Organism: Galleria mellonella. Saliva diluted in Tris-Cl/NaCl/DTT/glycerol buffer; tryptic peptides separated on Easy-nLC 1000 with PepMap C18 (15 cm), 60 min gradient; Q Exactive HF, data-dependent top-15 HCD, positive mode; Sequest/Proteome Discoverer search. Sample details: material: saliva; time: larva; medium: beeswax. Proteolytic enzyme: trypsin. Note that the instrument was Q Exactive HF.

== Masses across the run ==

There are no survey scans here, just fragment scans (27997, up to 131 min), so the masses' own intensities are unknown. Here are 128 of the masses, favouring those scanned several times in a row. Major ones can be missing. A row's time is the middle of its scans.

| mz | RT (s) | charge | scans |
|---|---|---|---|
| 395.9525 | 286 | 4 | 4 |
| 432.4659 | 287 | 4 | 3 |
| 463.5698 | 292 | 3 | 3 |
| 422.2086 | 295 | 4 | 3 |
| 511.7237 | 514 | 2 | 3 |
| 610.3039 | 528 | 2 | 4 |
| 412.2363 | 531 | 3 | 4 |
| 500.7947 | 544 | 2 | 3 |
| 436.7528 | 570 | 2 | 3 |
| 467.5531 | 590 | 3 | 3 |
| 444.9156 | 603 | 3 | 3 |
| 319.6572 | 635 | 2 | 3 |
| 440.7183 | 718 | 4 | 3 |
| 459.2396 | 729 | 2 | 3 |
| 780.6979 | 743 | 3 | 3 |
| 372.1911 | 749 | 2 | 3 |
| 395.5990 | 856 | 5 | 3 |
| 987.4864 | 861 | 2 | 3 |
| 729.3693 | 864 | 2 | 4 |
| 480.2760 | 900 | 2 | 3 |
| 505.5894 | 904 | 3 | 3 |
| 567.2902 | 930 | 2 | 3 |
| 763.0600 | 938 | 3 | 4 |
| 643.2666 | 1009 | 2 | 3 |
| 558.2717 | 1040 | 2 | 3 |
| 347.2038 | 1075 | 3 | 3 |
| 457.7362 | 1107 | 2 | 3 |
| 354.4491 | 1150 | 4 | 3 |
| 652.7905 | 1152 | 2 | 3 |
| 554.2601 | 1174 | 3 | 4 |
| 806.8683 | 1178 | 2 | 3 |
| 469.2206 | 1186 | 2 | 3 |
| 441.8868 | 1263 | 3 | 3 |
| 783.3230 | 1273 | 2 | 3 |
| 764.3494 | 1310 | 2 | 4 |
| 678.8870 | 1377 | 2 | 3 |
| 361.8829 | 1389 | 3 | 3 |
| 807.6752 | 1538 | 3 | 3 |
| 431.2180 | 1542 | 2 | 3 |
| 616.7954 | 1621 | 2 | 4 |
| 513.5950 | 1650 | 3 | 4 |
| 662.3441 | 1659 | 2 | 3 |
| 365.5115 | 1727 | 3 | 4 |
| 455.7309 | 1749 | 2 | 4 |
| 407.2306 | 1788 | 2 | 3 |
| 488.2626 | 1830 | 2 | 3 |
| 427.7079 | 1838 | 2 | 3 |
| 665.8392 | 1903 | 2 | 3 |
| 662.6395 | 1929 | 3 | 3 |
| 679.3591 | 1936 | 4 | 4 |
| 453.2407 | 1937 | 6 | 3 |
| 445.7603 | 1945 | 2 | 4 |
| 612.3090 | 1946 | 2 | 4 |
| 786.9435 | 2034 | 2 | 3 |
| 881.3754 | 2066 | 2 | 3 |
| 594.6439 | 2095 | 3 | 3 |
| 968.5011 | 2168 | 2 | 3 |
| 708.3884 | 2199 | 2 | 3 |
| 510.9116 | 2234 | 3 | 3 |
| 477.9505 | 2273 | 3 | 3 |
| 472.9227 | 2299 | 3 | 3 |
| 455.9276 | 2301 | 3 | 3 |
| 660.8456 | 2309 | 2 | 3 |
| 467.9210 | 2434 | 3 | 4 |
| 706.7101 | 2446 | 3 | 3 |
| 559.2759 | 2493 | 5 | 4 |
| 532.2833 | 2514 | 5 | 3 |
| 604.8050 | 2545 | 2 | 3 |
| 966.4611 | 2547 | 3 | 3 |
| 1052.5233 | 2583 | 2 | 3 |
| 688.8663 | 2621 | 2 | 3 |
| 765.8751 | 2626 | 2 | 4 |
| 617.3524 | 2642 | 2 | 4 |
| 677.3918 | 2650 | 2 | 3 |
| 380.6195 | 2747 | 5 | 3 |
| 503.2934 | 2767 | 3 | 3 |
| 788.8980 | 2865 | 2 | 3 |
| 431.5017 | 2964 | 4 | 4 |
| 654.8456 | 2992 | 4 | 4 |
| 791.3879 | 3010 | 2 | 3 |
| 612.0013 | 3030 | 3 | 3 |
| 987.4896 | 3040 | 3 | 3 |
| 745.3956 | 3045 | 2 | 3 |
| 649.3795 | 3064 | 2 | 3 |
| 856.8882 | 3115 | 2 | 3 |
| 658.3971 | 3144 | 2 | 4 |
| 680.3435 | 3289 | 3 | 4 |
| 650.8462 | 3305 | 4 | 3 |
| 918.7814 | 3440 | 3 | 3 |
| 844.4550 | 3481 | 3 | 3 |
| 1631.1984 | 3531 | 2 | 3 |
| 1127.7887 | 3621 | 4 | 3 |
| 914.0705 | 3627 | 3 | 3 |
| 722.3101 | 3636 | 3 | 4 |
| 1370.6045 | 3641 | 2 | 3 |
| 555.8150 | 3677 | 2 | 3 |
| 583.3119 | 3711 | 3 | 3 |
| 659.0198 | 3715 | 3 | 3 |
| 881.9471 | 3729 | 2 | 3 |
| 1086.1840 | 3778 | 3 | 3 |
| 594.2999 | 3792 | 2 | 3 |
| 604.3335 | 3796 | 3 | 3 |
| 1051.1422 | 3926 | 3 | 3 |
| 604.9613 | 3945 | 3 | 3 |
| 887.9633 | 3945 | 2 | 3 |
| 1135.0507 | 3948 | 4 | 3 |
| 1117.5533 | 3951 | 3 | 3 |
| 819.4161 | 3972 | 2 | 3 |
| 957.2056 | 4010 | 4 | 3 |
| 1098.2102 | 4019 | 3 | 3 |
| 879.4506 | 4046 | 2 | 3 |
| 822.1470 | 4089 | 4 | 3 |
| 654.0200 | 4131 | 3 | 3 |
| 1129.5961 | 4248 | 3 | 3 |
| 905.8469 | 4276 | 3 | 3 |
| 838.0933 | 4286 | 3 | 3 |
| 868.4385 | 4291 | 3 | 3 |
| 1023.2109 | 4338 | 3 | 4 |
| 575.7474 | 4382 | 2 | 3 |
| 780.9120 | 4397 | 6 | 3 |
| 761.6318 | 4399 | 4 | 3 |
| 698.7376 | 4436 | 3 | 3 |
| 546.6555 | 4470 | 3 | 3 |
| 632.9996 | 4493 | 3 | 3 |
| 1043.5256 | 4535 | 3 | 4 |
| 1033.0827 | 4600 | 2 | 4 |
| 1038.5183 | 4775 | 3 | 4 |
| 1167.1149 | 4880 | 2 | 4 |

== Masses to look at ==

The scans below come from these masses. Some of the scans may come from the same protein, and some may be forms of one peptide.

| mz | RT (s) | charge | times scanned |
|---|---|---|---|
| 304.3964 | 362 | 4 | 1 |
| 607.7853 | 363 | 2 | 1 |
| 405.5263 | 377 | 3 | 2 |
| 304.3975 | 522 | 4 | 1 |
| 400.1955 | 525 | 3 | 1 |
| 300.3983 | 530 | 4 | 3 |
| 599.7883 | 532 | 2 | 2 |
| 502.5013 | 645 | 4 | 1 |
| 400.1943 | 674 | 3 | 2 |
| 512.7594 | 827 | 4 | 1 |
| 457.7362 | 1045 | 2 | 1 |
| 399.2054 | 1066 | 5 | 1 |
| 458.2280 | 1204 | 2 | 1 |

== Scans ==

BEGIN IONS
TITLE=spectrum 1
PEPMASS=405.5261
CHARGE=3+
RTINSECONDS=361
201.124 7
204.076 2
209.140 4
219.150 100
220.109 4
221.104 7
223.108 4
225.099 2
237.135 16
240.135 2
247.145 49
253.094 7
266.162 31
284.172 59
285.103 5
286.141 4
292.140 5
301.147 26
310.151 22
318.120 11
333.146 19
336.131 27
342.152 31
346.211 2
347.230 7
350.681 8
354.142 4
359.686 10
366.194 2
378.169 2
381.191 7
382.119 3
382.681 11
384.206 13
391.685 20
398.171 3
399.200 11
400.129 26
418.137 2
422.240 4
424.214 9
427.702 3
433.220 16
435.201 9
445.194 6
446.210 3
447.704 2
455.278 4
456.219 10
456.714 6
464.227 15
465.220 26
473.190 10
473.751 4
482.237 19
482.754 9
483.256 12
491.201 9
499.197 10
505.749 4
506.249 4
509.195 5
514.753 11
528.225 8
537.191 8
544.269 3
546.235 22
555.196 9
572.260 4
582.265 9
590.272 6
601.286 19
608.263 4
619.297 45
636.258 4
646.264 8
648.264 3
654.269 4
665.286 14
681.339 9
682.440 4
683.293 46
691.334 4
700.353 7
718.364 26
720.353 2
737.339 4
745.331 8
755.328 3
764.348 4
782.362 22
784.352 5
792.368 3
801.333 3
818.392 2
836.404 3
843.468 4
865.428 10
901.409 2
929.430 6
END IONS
Proposed peptide: GEVFVHM[+15.9949]DHK (prob. 0.99)
Protein: Basic juvenile hormone-suppressible protein 1 (LOC113509921, A0A6J1WF64)
Assigned peaks: 284.172: y2, 683.293: y5, 619.297: y5-CH4SO, 342.152: y5++, 266.162: y2-H2O, 465.220: y7++, 718.364: y6-CH4SO, 400.129: internal-HM[+15.9949]D, 310.151: y5-CH4SO++, 546.235: y4, 782.362: y6, 391.685: y6++, 333.146: y5-H2O++, 482.237: y4-CH4SO, 433.220: y7-CH4SO++, 665.286: y5-H2O, 384.206: internal-FVH, 399.200: y3, 514.753: y8++, 382.681: y6-H2O++, 499.197: internal-VHM[+15.9949]D, 456.219: y7-H2O++, 865.428: y7-CH4SO, 359.686: y6-CH4SO++, 482.754: y8-CH4SO++, 537.191: internal-HM[+15.9949]DH, 528.225: y4-H2O, 381.191: y3-H2O, 929.430: y7, 286.141: b3, 764.348: y6-H2O, 506.249: y8-H2O++ M+1, 505.749: y8-H2O++, 346.211: internal-VFV

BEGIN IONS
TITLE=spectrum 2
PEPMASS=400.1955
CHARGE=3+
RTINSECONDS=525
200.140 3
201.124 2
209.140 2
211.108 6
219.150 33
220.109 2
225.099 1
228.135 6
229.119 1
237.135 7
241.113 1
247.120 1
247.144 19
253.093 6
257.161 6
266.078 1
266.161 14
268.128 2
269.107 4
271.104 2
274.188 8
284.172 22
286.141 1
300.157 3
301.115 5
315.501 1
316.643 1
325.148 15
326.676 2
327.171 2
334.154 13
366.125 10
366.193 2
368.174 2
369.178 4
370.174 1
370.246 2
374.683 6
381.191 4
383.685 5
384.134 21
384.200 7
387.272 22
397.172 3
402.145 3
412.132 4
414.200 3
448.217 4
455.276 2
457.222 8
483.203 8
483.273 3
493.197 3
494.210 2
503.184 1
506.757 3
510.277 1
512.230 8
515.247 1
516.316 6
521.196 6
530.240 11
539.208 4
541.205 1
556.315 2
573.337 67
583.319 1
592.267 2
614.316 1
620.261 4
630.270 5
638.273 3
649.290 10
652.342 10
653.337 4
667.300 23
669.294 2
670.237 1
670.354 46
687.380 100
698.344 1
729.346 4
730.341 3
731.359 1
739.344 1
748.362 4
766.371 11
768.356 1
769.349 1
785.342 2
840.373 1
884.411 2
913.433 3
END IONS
Against scan 1, this peptide measures about 15.99 Da lighter. The peaks in common include that scan's b3 and y2. Moved by the same mass, divided by the ion's charge: scan 1's y4 to 530.240, y5 to 667.300, y5++ to 334.154, y6 to 766.371, y6++ to 383.685.
Proposed peptide: GEVFVHMDHK (prob. 0.99)
Protein: Basic juvenile hormone-suppressible protein 1 (LOC113509921, A0A6J1WF64)
Assigned peaks: 667.300: y5, 284.172: y2, 384.134: internal-HMD, 325.148: y5-H2O++, 266.161: y2-H2O, 334.154: y5++, 766.371: y6, 530.240: y4, 649.290: y5-H2O, 512.230: y4-H2O, 457.222: y7++, 483.203: internal-VHMD, 374.683: y6-H2O++, 521.196: internal-HMDH, 383.685: y6++, 748.362: y6-H2O, 448.217: y7-H2O++, 381.191: y3-H2O, 506.757: y8++, 483.273: internal-VFVH, 913.433: y7, 368.174: internal-VHM, 268.128: b3-H2O, 515.247: internal-FVHM, 286.141: b3

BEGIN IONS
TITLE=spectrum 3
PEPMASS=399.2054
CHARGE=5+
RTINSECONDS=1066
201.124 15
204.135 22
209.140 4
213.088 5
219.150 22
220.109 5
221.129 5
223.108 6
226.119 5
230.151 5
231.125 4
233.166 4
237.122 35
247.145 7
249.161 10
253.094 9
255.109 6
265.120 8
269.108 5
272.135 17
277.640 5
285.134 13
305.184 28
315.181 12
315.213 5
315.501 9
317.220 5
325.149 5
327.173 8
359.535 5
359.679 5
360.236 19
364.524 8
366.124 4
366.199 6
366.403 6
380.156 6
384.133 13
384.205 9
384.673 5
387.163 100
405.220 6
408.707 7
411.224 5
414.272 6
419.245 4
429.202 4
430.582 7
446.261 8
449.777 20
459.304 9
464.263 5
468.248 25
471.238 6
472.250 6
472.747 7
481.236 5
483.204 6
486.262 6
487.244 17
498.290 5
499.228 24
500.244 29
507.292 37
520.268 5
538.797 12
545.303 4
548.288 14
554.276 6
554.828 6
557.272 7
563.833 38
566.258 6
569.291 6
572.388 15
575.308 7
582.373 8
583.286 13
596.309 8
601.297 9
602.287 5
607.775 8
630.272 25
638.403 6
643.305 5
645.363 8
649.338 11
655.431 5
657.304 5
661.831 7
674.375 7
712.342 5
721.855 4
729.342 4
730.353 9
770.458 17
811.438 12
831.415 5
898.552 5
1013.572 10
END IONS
Proposed peptide: GEVFVHMDHKHVEEAVK with an M+1 precursor (prob. 0.90)
Protein: Basic juvenile hormone-suppressible protein 1 (LOC113509921, A0A6J1WF64)
Assigned peaks: 487.244: y12+++, 538.797: y9++, 811.438: y7, 730.353: y12++, 596.309: y10++, 446.261: y4, 661.831: y11++, 674.375: y6, 575.308: y5, 569.291: y14+++, 520.268: y13+++, 359.535: y9+++, 317.220: y3, 721.855: y12-NH3++

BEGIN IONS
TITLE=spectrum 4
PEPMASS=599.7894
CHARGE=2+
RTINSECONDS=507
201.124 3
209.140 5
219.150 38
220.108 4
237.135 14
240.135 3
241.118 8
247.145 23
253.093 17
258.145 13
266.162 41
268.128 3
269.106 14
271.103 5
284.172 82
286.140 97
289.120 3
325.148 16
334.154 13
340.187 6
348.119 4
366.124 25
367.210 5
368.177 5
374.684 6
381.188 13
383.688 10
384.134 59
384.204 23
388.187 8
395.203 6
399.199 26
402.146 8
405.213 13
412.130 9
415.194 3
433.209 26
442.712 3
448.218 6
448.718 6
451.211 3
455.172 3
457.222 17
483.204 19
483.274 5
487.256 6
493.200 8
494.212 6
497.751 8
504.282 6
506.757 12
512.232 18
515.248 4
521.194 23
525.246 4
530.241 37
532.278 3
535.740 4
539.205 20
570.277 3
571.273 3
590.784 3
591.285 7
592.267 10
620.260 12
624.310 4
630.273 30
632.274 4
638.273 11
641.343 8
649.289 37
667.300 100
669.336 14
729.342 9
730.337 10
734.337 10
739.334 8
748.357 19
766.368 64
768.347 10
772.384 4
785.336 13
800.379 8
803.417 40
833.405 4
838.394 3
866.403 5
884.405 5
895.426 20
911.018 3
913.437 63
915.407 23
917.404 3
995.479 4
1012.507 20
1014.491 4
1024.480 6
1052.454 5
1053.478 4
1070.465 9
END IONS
Same neutral mass as scan 2, in a different charge state and at about the same time. Shared peaks include that scan's y4, y5, y5++, y6, y6++, y7, y7++ and y8++.
Proposed peptide: GEVFVHMDHK (prob. 0.99)
Protein: Basic juvenile hormone-suppressible protein 1 (LOC113509921, A0A6J1WF64)
Assigned peaks: 667.300: y5, 286.140: b3, 284.172: y2, 766.368: y6, 913.437: y7, 384.134: internal-HMD, 266.162: y2-H2O, 219.150: internal-VF-CO, 530.241: y4, 649.289: y5-H2O, 399.199: y3, 433.209: b4, 521.194: internal-HMDH, 915.407: b8, 384.204: internal-FVH, 247.145: internal-VF, 1012.507: y8, 895.426: y7-H2O, 748.357: y6-H2O, 483.204: internal-VHMD, 512.232: y4-H2O, 457.222: y7++, 253.093: internal-DH, 325.148: y5-H2O++, 669.336: b6, 269.106: internal-HM, 237.135: internal-VH, 334.154: y5++, 258.145: a3, 405.213: a4, 381.188: y3-H2O, 506.757: y8++, 383.688: y6++, 800.379: b7, 497.751: y8-H2O++, 641.343: a6, 504.282: a5, 448.718: y7-H2O++ M+1, 374.684: y6-H2O++, 448.218: y7-H2O++, 483.274: internal-VFVH, 368.177: internal-VHM, 209.140: internal-VH-CO, 515.248: internal-FVHM, 772.384: a7, 995.479: y8-NH3, 532.278: b5, 571.273: y9++, 590.784: prec-H2O++, 268.128: b3-H2O

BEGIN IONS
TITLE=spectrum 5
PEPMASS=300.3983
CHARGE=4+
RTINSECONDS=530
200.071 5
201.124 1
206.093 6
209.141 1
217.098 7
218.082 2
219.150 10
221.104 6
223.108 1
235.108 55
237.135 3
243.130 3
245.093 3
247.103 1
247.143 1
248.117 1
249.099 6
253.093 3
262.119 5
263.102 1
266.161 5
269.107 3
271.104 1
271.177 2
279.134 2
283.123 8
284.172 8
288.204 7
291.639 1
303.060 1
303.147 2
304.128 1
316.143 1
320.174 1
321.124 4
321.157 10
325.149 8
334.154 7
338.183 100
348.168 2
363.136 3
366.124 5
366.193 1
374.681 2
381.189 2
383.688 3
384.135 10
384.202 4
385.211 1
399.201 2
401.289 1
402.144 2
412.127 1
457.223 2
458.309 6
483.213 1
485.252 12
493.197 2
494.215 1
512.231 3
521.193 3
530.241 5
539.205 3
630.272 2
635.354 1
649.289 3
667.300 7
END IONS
Same neutral mass as scan 4, at another charge and at about the same time. The peaks in common include that scan's y2, y3, y4, y5, y5++, y6++ and y7++.
Proposed peptide: GEVFVHMDHK (prob. 0.90)
Protein: Basic juvenile hormone-suppressible protein 1 (LOC113509921, A0A6J1WF64)
Assigned peaks: 284.172: y2, 325.149: y5-H2O++, 667.300: y5, 334.154: y5++, 266.161: y2-H2O, 530.241: y4, 512.231: y4-H2O, 649.289: y5-H2O, 383.688: y6++, 374.681: y6-H2O++, 399.201: y3, 381.189: y9+++, 457.223: y7++, 223.108: y5+++

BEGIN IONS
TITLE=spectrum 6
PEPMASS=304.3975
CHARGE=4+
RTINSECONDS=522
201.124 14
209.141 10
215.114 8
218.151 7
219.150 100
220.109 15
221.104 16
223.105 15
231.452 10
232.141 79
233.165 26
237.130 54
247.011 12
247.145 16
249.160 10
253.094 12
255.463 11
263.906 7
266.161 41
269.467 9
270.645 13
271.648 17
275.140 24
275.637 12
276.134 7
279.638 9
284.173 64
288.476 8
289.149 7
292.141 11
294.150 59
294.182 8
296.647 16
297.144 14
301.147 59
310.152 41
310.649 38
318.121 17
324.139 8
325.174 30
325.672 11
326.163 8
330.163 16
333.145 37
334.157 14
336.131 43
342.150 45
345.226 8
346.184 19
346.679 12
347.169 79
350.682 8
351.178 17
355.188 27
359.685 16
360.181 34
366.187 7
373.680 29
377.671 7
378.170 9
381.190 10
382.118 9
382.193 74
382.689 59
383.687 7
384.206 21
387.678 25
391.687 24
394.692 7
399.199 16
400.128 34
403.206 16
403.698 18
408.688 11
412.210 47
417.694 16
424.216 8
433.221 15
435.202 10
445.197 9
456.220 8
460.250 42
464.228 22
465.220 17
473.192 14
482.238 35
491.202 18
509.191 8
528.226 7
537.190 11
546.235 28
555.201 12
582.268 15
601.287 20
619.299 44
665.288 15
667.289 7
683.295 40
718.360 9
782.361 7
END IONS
The same neutral mass as scan 1, in a different charge state, but 3 min later. Shared peaks include that scan's y2, y3, y4, y5, y5++, y6, y6++ and y7++.
Proposed peptide: GEVFVHM[+15.9949]DHK (prob. 0.99)
Protein: Basic juvenile hormone-suppressible protein 1 (LOC113509921, A0A6J1WF64)
Assigned peaks: 284.173: y2, 342.150: y5++, 619.299: y5-CH4SO, 310.152: y5-CH4SO++, 266.161: y2-H2O, 683.295: y5, 333.145: y5-H2O++, 482.238: y4-CH4SO, 546.235: y4, 391.687: y6++, 465.220: y7++, 359.685: y6-CH4SO++, 399.199: y3, 433.221: y7-CH4SO++, 665.288: y5-H2O, 408.688: b7++, 381.190: y3-H2O, 718.360: y6-CH4SO, 326.163: b6-H2O++, 456.220: y7-H2O++, 528.226: y4-H2O, 782.361: y6

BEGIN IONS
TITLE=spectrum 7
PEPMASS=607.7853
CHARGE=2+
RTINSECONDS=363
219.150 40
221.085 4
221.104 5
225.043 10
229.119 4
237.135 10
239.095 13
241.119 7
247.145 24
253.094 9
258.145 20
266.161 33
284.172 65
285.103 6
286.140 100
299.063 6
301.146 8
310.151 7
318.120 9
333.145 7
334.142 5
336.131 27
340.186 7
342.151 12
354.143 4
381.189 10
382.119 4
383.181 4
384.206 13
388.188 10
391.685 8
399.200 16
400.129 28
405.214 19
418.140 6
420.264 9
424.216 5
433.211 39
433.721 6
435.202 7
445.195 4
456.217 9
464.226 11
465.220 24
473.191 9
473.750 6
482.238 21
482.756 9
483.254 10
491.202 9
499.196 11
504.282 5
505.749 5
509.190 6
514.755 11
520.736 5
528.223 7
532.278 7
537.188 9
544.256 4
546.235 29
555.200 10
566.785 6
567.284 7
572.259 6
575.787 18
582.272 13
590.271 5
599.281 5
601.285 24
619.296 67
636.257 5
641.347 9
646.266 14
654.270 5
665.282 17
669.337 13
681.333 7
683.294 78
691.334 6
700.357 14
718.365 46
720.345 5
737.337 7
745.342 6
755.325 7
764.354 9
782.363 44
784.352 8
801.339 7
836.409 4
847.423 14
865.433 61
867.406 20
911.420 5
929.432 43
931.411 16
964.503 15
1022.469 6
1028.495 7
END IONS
Same neutral mass as scan 1, at another charge and at about the same time. The peaks in common include scan 1's y4, y5, y5++, y6, y6++, y7, y7++ and y8++.
Proposed peptide: GEVFVHM[+15.9949]DHK (prob. 0.99)
Protein: Basic juvenile hormone-suppressible protein 1 (LOC113509921, A0A6J1WF64)
Assigned peaks: 286.140: b3, 683.294: y5, 619.296: y5-CH4SO, 284.172: y2, 865.433: y7-CH4SO, 718.365: y6-CH4SO, 782.363: y6, 929.432: y7, 219.150: internal-VF-CO, 433.211: b4, 266.161: y2-H2O, 546.235: y4, 400.129: internal-HM[+15.9949]D, 247.145: internal-VF, 465.220: y7++, 482.238: y4-CH4SO, 258.145: a3, 867.406: b8-CH4SO, 405.214: a4, 575.787: prec-CH4SO++, 665.282: y5-H2O, 399.200: y3, 964.503: y8-CH4SO, 669.337: b6, 384.206: internal-FVH, 342.151: y5++, 499.196: internal-VHM[+15.9949]D, 514.755: y8++, 381.189: y3-H2O, 483.254: y8-CH4SO++ M+1, 237.135: internal-VH, 482.756: y8-CH4SO++, 537.188: internal-HM[+15.9949]DH, 456.217: y7-H2O++, 764.354: y6-H2O, 253.094: internal-DH, 391.685: y6++, 333.145: y5-H2O++, 528.223: y4-H2O, 310.151: y5-CH4SO++, 1028.495: y8, 532.278: b5, 285.103: internal-HM[+15.9949], 911.420: y7-H2O, 504.282: a5, 505.749: y8-H2O++, 229.119: internal-EV

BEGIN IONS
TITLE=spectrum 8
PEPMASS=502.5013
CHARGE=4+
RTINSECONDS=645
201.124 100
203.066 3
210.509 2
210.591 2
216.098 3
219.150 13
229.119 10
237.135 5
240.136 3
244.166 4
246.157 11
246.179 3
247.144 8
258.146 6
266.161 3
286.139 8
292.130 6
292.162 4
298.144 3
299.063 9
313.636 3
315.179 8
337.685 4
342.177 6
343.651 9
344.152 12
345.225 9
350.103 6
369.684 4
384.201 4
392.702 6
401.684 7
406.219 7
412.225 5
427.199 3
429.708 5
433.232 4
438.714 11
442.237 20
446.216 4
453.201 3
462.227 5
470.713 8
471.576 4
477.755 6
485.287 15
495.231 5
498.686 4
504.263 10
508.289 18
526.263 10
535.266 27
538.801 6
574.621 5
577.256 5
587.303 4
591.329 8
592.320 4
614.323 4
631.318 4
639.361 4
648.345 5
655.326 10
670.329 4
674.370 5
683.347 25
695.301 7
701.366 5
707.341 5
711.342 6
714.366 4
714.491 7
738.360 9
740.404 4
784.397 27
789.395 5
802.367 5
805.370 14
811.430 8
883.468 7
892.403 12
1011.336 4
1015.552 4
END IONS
Proposed peptide: GEVFVHM[+15.9949]DHKHVEEAVK (prob. 0.45) or none of these (prob. 0.55)
Protein: Basic juvenile hormone-suppressible protein 1 (LOC113509921, A0A6J1WF64), if the peptide is right
Assigned peaks: 738.360: y12++, 286.139: b3, 811.430: y7, 406.219: y7++, 258.146: a3, 538.801: y9++, 674.370: y6, 574.621: y14+++, 587.303: y10-H2O++, 337.685: y6++, 246.179: y2
Probable second peptide in the scan: SDM[+15.9949]M[+15.9949]YVAR (2+), giving 203.066: b2, 246.157: y2, 345.225: y3, 350.103: b3, 508.289: y4, 655.326: y5

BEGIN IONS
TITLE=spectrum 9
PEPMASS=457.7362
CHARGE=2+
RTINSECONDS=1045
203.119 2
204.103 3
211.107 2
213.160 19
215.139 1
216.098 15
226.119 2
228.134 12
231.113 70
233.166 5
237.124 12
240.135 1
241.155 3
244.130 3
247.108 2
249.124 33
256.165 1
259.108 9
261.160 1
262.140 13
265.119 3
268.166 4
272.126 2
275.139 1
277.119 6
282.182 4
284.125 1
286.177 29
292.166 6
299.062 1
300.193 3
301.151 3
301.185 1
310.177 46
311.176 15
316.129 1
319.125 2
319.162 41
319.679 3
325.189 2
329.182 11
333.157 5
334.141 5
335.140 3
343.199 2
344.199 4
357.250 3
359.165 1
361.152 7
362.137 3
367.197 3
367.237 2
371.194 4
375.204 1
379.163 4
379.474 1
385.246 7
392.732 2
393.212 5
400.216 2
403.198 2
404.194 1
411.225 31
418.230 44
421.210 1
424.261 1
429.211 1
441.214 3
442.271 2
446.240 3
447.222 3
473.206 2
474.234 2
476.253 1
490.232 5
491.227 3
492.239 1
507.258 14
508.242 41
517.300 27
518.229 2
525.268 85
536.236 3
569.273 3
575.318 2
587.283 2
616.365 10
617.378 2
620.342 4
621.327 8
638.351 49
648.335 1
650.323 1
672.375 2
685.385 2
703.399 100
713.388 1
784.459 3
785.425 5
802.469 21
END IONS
Proposed peptide: EFINTYK (prob. 0.99)
Protein: Basic juvenile hormone-suppressible protein 1 (LOC113509921, A0A6J1WF64)
Assigned peaks: 525.268: y4, 638.351: y5, 310.177: y2, 508.242: y4-NH3, 249.124: a2, 411.225: y3, 507.258: y4-H2O, 329.182: internal-INT, 259.108: b2-H2O, 621.327: y5-NH3, 361.152: internal-NTY-H2O, 277.119: b2, 292.166: y2-H2O, 393.212: y6++, 785.425: y6, 620.342: y5-H2O, 379.163: internal-NTY, 319.679: y5++, 587.283: b5-H2O, 476.253: internal-FINT, 375.204: internal-FIN
Probable second peptide in the scan: IVSVVVGDK (2+), giving 213.160: b2, 262.140: y2, 300.193: b3, 319.162: y3, 418.230: y4, 517.300: y5, 616.365: y6, 703.399: y7, 802.469: y8

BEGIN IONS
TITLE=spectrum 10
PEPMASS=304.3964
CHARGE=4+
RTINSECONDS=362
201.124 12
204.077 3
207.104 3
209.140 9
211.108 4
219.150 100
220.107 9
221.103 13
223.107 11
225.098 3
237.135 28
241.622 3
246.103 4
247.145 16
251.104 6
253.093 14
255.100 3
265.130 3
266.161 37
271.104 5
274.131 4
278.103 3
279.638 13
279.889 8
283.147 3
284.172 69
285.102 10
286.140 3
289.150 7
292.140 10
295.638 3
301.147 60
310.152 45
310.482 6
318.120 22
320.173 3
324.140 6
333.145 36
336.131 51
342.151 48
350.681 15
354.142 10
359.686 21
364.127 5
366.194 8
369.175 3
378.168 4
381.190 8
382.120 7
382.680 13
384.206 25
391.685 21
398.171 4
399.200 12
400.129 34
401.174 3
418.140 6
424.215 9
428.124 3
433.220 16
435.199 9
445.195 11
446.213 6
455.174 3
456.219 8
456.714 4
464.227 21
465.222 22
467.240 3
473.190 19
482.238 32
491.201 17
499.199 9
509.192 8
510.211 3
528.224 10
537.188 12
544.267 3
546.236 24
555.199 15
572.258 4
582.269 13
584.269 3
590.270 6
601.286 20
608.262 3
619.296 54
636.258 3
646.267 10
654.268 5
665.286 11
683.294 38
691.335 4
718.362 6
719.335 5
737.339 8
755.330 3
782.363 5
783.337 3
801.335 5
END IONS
The same neutral mass as scan 1, at another charge and at about the same time. Shared peaks include scan 1's y2, y3, y4, y5, y5++, y6, y6++ and y7++.
Proposed peptide: GEVFVHM[+15.9949]DHK (prob. 0.99)
Protein: Basic juvenile hormone-suppressible protein 1 (LOC113509921, A0A6J1WF64)
Assigned peaks: 284.172: y2, 619.296: y5-CH4SO, 342.151: y5++, 310.152: y5-CH4SO++, 683.294: y5, 266.161: y2-H2O, 333.145: y5-H2O++, 400.129: internal-HM[+15.9949]D, 482.238: y4-CH4SO, 384.206: internal-FVH, 546.236: y4, 465.222: y7++, 391.685: y6++, 359.686: y6-CH4SO++, 433.220: y7-CH4SO++, 382.680: y6-H2O++, 537.188: internal-HM[+15.9949]DH, 399.200: y3, 665.286: y5-H2O, 528.224: y4-H2O, 499.199: internal-VHM[+15.9949]D, 381.190: y3-H2O, 456.219: y7-H2O++, 718.362: y6-CH4SO, 310.482: y7+++, 782.363: y6, 286.140: b3

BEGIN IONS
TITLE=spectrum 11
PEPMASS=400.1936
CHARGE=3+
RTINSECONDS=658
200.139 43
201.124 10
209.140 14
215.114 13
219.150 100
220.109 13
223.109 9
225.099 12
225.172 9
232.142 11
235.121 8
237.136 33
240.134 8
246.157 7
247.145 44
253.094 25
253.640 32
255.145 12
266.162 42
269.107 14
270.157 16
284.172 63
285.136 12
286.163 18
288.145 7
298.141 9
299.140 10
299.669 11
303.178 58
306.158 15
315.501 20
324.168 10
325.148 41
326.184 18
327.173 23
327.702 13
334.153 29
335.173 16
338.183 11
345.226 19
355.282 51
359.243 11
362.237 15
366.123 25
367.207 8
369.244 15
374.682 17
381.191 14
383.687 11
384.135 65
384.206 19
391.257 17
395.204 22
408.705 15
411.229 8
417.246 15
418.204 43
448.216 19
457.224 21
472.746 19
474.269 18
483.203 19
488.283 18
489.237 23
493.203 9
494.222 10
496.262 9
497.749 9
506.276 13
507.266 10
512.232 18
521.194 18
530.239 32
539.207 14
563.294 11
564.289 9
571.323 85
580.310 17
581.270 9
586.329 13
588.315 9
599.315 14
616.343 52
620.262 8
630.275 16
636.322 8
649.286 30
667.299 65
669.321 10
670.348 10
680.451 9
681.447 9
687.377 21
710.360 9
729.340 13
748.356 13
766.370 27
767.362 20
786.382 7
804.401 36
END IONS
Same neutral mass as scan 5, in a different charge state, but 2 min later. Shared peaks include that scan's y2, y4, y5, y5++, y6++ and y7++.
Proposed peptide: GEVFVHMDHK (prob. 0.95)
Protein: Basic juvenile hormone-suppressible protein 1 (LOC113509921, A0A6J1WF64)
Assigned peaks: 384.135: internal-HMD, 667.299: y5, 284.172: y2, 266.162: y2-H2O, 325.148: y5-H2O++, 530.239: y4, 649.286: y5-H2O, 334.153: y5++, 766.370: y6, 457.224: y7++, 384.206: internal-FVH, 448.216: y7-H2O++, 483.203: internal-VHMD, 512.232: y4-H2O, 521.194: internal-HMDH, 374.682: y6-H2O++, 335.173: b6++, 381.191: y3-H2O, 748.356: y6-H2O, 383.687: y6++, 497.749: y8-H2O++

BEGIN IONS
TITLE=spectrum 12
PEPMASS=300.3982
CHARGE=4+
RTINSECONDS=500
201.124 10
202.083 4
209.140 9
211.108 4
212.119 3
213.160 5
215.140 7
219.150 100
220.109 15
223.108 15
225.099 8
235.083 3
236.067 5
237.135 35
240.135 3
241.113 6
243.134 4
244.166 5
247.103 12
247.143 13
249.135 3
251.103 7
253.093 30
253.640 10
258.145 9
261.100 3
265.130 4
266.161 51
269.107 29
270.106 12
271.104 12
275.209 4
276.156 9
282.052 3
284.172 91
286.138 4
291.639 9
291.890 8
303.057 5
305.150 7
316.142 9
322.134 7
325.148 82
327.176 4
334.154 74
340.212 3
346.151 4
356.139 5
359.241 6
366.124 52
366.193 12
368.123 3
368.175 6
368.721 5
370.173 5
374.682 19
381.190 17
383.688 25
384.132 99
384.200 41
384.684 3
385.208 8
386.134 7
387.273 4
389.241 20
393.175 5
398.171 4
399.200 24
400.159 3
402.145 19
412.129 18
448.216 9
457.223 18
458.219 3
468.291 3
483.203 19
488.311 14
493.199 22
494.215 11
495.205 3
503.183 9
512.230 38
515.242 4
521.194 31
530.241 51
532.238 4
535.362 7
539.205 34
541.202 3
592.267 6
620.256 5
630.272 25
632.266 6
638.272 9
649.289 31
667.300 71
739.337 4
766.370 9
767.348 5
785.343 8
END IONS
The same precursor as scan 5. Shared peaks include that scan's y3, y4, y5, y5++, y5+++, y6++, y7++ and y9+++.
Proposed peptide: GEVFVHMDHK (prob. 0.99)
Protein: Basic juvenile hormone-suppressible protein 1 (LOC113509921, A0A6J1WF64)
Assigned peaks: 384.132: internal-HMD, 284.172: y2, 325.148: y5-H2O++, 334.154: y5++, 667.300: y5, 266.161: y2-H2O, 530.241: y4, 512.230: y4-H2O, 649.289: y5-H2O, 521.194: internal-HMDH, 383.688: y6++, 399.200: y3, 374.682: y6-H2O++, 483.203: internal-VHMD, 457.223: y7++, 381.190: y9+++, 223.108: y5+++, 448.216: y7-H2O++, 766.370: y6, 258.145: a3, 305.150: y7+++, 368.175: internal-VHM, 515.242: internal-FVHM, 286.138: b3

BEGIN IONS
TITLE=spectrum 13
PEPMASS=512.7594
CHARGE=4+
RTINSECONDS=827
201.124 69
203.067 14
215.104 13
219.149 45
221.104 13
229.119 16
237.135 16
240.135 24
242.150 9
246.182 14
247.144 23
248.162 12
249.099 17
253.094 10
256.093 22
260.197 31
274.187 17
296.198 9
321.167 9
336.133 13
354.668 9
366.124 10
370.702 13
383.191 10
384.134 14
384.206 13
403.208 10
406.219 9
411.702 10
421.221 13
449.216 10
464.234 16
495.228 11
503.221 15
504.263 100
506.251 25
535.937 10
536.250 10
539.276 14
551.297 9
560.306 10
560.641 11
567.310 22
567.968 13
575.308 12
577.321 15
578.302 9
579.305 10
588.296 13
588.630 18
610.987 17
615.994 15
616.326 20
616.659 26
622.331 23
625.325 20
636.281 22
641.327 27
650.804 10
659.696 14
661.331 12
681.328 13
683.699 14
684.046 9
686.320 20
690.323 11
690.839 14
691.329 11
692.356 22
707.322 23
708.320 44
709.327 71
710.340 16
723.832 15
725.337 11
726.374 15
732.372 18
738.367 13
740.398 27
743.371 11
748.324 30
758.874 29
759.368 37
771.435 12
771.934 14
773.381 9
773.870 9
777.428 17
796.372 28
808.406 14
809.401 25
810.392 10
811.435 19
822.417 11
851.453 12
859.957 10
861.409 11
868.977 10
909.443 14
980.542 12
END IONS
Proposed peptide: GEVFVHMDHK[+57.0215]HVEEAVK (prob. 0.20) or GEVFVHMDH[+57.0215]KHVEEAVK (prob. 0.10) or none of these (prob. 0.70)
Protein: Basic juvenile hormone-suppressible protein 1 (LOC113509921, A0A6J1WF64), if the peptide is right
Assigned peaks for the first candidate: 758.874: y12++, 506.251: y12+++, 567.310: y9++, 811.435: y7, 588.630: y14+++ M+1, 539.276: y13+++, 808.406: y13++, 246.182: y2, 588.296: y14+++, 575.308: y5, 406.219: y7++

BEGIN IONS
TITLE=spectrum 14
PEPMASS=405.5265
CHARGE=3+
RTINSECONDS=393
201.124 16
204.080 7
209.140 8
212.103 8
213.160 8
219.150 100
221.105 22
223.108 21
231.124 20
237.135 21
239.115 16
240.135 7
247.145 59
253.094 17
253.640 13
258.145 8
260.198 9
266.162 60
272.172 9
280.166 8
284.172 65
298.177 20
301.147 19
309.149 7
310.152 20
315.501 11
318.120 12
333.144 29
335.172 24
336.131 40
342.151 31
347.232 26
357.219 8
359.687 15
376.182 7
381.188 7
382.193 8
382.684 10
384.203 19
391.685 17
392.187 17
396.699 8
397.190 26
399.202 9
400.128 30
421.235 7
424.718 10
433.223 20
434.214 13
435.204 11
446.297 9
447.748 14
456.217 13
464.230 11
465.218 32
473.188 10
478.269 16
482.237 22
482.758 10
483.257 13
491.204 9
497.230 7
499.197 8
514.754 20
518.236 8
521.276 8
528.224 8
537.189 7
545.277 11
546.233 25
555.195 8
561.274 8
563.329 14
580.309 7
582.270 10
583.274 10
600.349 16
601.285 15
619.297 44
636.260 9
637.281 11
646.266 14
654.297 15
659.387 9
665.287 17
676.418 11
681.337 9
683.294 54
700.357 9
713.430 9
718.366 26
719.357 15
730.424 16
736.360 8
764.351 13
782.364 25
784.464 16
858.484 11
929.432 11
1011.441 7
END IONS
Same neutral mass as scan 10, at another charge. The peaks in common include that scan's y2, y3, y4, y5, y5++, y6, y6++ and y7++.
Proposed peptide: GEVFVHM[+15.9949]DHK (prob. 0.99)
Protein: Basic juvenile hormone-suppressible protein 1 (LOC113509921, A0A6J1WF64)
Assigned peaks: 284.172: y2, 266.162: y2-H2O, 683.294: y5, 619.297: y5-CH4SO, 465.218: y7++, 342.151: y5++, 400.128: internal-HM[+15.9949]D, 333.144: y5-H2O++, 718.366: y6-CH4SO, 782.364: y6, 546.233: y4, 335.172: b6++, 482.237: y4-CH4SO, 310.152: y5-CH4SO++, 514.754: y8++, 433.223: y7-CH4SO++, 384.203: internal-FVH, 391.685: y6++, 665.287: y5-H2O, 359.687: y6-CH4SO++, 764.351: y6-H2O, 456.217: y7-H2O++, 929.432: y7, 382.684: y6-H2O++, 482.758: y8-CH4SO++, 399.202: y3, 258.145: a3, 499.197: internal-VHM[+15.9949]D, 528.224: y4-H2O, 537.189: internal-HM[+15.9949]DH, 381.188: y3-H2O

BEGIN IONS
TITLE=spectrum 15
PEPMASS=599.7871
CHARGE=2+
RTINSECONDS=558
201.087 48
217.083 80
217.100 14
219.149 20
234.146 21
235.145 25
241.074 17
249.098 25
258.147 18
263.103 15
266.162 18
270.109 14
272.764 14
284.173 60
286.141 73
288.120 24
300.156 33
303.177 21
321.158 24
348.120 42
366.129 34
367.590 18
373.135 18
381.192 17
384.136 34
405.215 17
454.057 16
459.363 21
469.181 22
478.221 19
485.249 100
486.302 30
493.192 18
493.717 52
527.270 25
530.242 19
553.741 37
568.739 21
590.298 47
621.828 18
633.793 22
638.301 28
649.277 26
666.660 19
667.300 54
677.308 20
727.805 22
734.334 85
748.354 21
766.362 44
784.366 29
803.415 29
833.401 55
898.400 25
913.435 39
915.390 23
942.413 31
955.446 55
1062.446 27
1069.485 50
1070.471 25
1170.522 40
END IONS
Same neutral mass as scan 11, at another charge, but 2 min earlier. Recurring here: that scan's y2, y4, y5 and y6.
Proposed peptide: GEVFVHMDHK (prob. 0.99)
Protein: Basic juvenile hormone-suppressible protein 1 (LOC113509921, A0A6J1WF64)
Assigned peaks: 286.141: b3, 284.173: y2, 667.300: y5, 766.362: y6, 913.435: y7, 384.136: internal-HMD, 748.354: y6-H2O, 530.242: y4, 258.147: a3, 266.162: y2-H2O, 381.192: y3-H2O

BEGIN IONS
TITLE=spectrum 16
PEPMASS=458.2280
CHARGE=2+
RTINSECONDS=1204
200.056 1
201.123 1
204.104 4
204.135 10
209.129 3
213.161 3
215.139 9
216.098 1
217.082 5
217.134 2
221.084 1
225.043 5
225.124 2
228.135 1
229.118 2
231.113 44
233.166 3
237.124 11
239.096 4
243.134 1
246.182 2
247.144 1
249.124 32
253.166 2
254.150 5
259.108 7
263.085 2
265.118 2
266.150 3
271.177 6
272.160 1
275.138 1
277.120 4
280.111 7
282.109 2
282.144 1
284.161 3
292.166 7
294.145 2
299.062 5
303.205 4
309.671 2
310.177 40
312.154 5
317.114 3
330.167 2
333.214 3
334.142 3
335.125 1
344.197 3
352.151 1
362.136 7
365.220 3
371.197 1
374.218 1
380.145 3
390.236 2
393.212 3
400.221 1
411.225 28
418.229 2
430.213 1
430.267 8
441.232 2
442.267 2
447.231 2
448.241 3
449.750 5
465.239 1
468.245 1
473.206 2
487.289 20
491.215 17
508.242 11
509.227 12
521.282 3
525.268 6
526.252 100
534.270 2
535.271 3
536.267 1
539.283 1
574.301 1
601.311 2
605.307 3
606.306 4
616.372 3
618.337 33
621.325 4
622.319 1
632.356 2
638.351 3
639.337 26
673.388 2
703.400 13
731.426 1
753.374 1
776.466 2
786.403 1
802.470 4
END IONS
Relative to scan 9, the neutral mass is about 0.98 Da heavier. Shared peaks include that scan's b2, y2 and y3. Moved by the same mass: scan 9's y4 to 526.252, y5 to 639.337, y6 to 786.403.
Proposed peptide: EFIN[+0.9840]TYK (prob. 0.99)
Protein: Basic juvenile hormone-suppressible protein 1 (LOC113509921, A0A6J1WF64)
Assigned peaks: 526.252: y4, 310.177: y2, 249.124: a2, 411.225: y3, 639.337: y5, 509.227: y4-NH3, 508.242: y4-H2O, 237.124: internal-TY-CO, 259.108: b2-H2O, 362.136: internal-N[+0.9840]TY-H2O, 292.166: y2-H2O, 217.082: internal-N[+0.9840]T, 312.154: internal-IN[+0.9840]T-H2O, 277.120: b2, 621.325: y5-H2O, 380.145: internal-N[+0.9840]TY, 393.212: y3-H2O, 330.167: internal-IN[+0.9840]T, 229.118: internal-IN[+0.9840], 265.118: internal-TY, 786.403: y6, 201.123: internal-IN[+0.9840]-CO

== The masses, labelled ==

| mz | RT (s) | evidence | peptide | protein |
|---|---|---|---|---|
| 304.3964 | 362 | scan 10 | GEVFVHM[+15.9949]DHK | Basic juvenile hormone-suppressible protein 1 (A0A6J1WF64) |
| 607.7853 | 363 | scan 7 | GEVFVHM[+15.9949]DHK | Basic juvenile hormone-suppressible protein 1 (A0A6J1WF64) |
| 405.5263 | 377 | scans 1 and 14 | GEVFVHM[+15.9949]DHK | Basic juvenile hormone-suppressible protein 1 (A0A6J1WF64) |
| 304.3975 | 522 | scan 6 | GEVFVHM[+15.9949]DHK | Basic juvenile hormone-suppressible protein 1 (A0A6J1WF64) |
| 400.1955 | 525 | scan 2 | GEVFVHMDHK | Basic juvenile hormone-suppressible protein 1 (A0A6J1WF64) |
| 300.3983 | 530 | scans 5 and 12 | GEVFVHMDHK | Basic juvenile hormone-suppressible protein 1 (A0A6J1WF64) |
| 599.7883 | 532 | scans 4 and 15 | GEVFVHMDHK | Basic juvenile hormone-suppressible protein 1 (A0A6J1WF64) |
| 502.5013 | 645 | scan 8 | GEVFVHM[+15.9949]DHKHVEEAVK (only a guess) | Basic juvenile hormone-suppressible protein 1 (A0A6J1WF64), if the peptide is right |
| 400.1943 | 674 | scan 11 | GEVFVHMDHK | Basic juvenile hormone-suppressible protein 1 (A0A6J1WF64) |
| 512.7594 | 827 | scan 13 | GEVFVHMDHK[+57.0215]HVEEAVK (only a guess) | Basic juvenile hormone-suppressible protein 1 (A0A6J1WF64), if the peptide is right |
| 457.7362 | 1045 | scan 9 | EFINTYK | Basic juvenile hormone-suppressible protein 1 (A0A6J1WF64) |
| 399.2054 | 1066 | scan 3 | GEVFVHMDHKHVEEAVK with an M+1 precursor | Basic juvenile hormone-suppressible protein 1 (A0A6J1WF64) |
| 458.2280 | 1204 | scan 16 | EFIN[+0.9840]TYK | Basic juvenile hormone-suppressible protein 1 (A0A6J1WF64) |

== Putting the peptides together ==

- Scans 1, 2, 3, 4, 5, 6, 7, 9, 10, 11, 12, 14, 15 and 16: 3 peptides of Basic juvenile hormone-suppressible protein 1 (LOC113509921, A0A6J1WF64). These scans cover residues 88-94 and 101-117 of its 752 residues. Scans 8 and 13 may belong here too.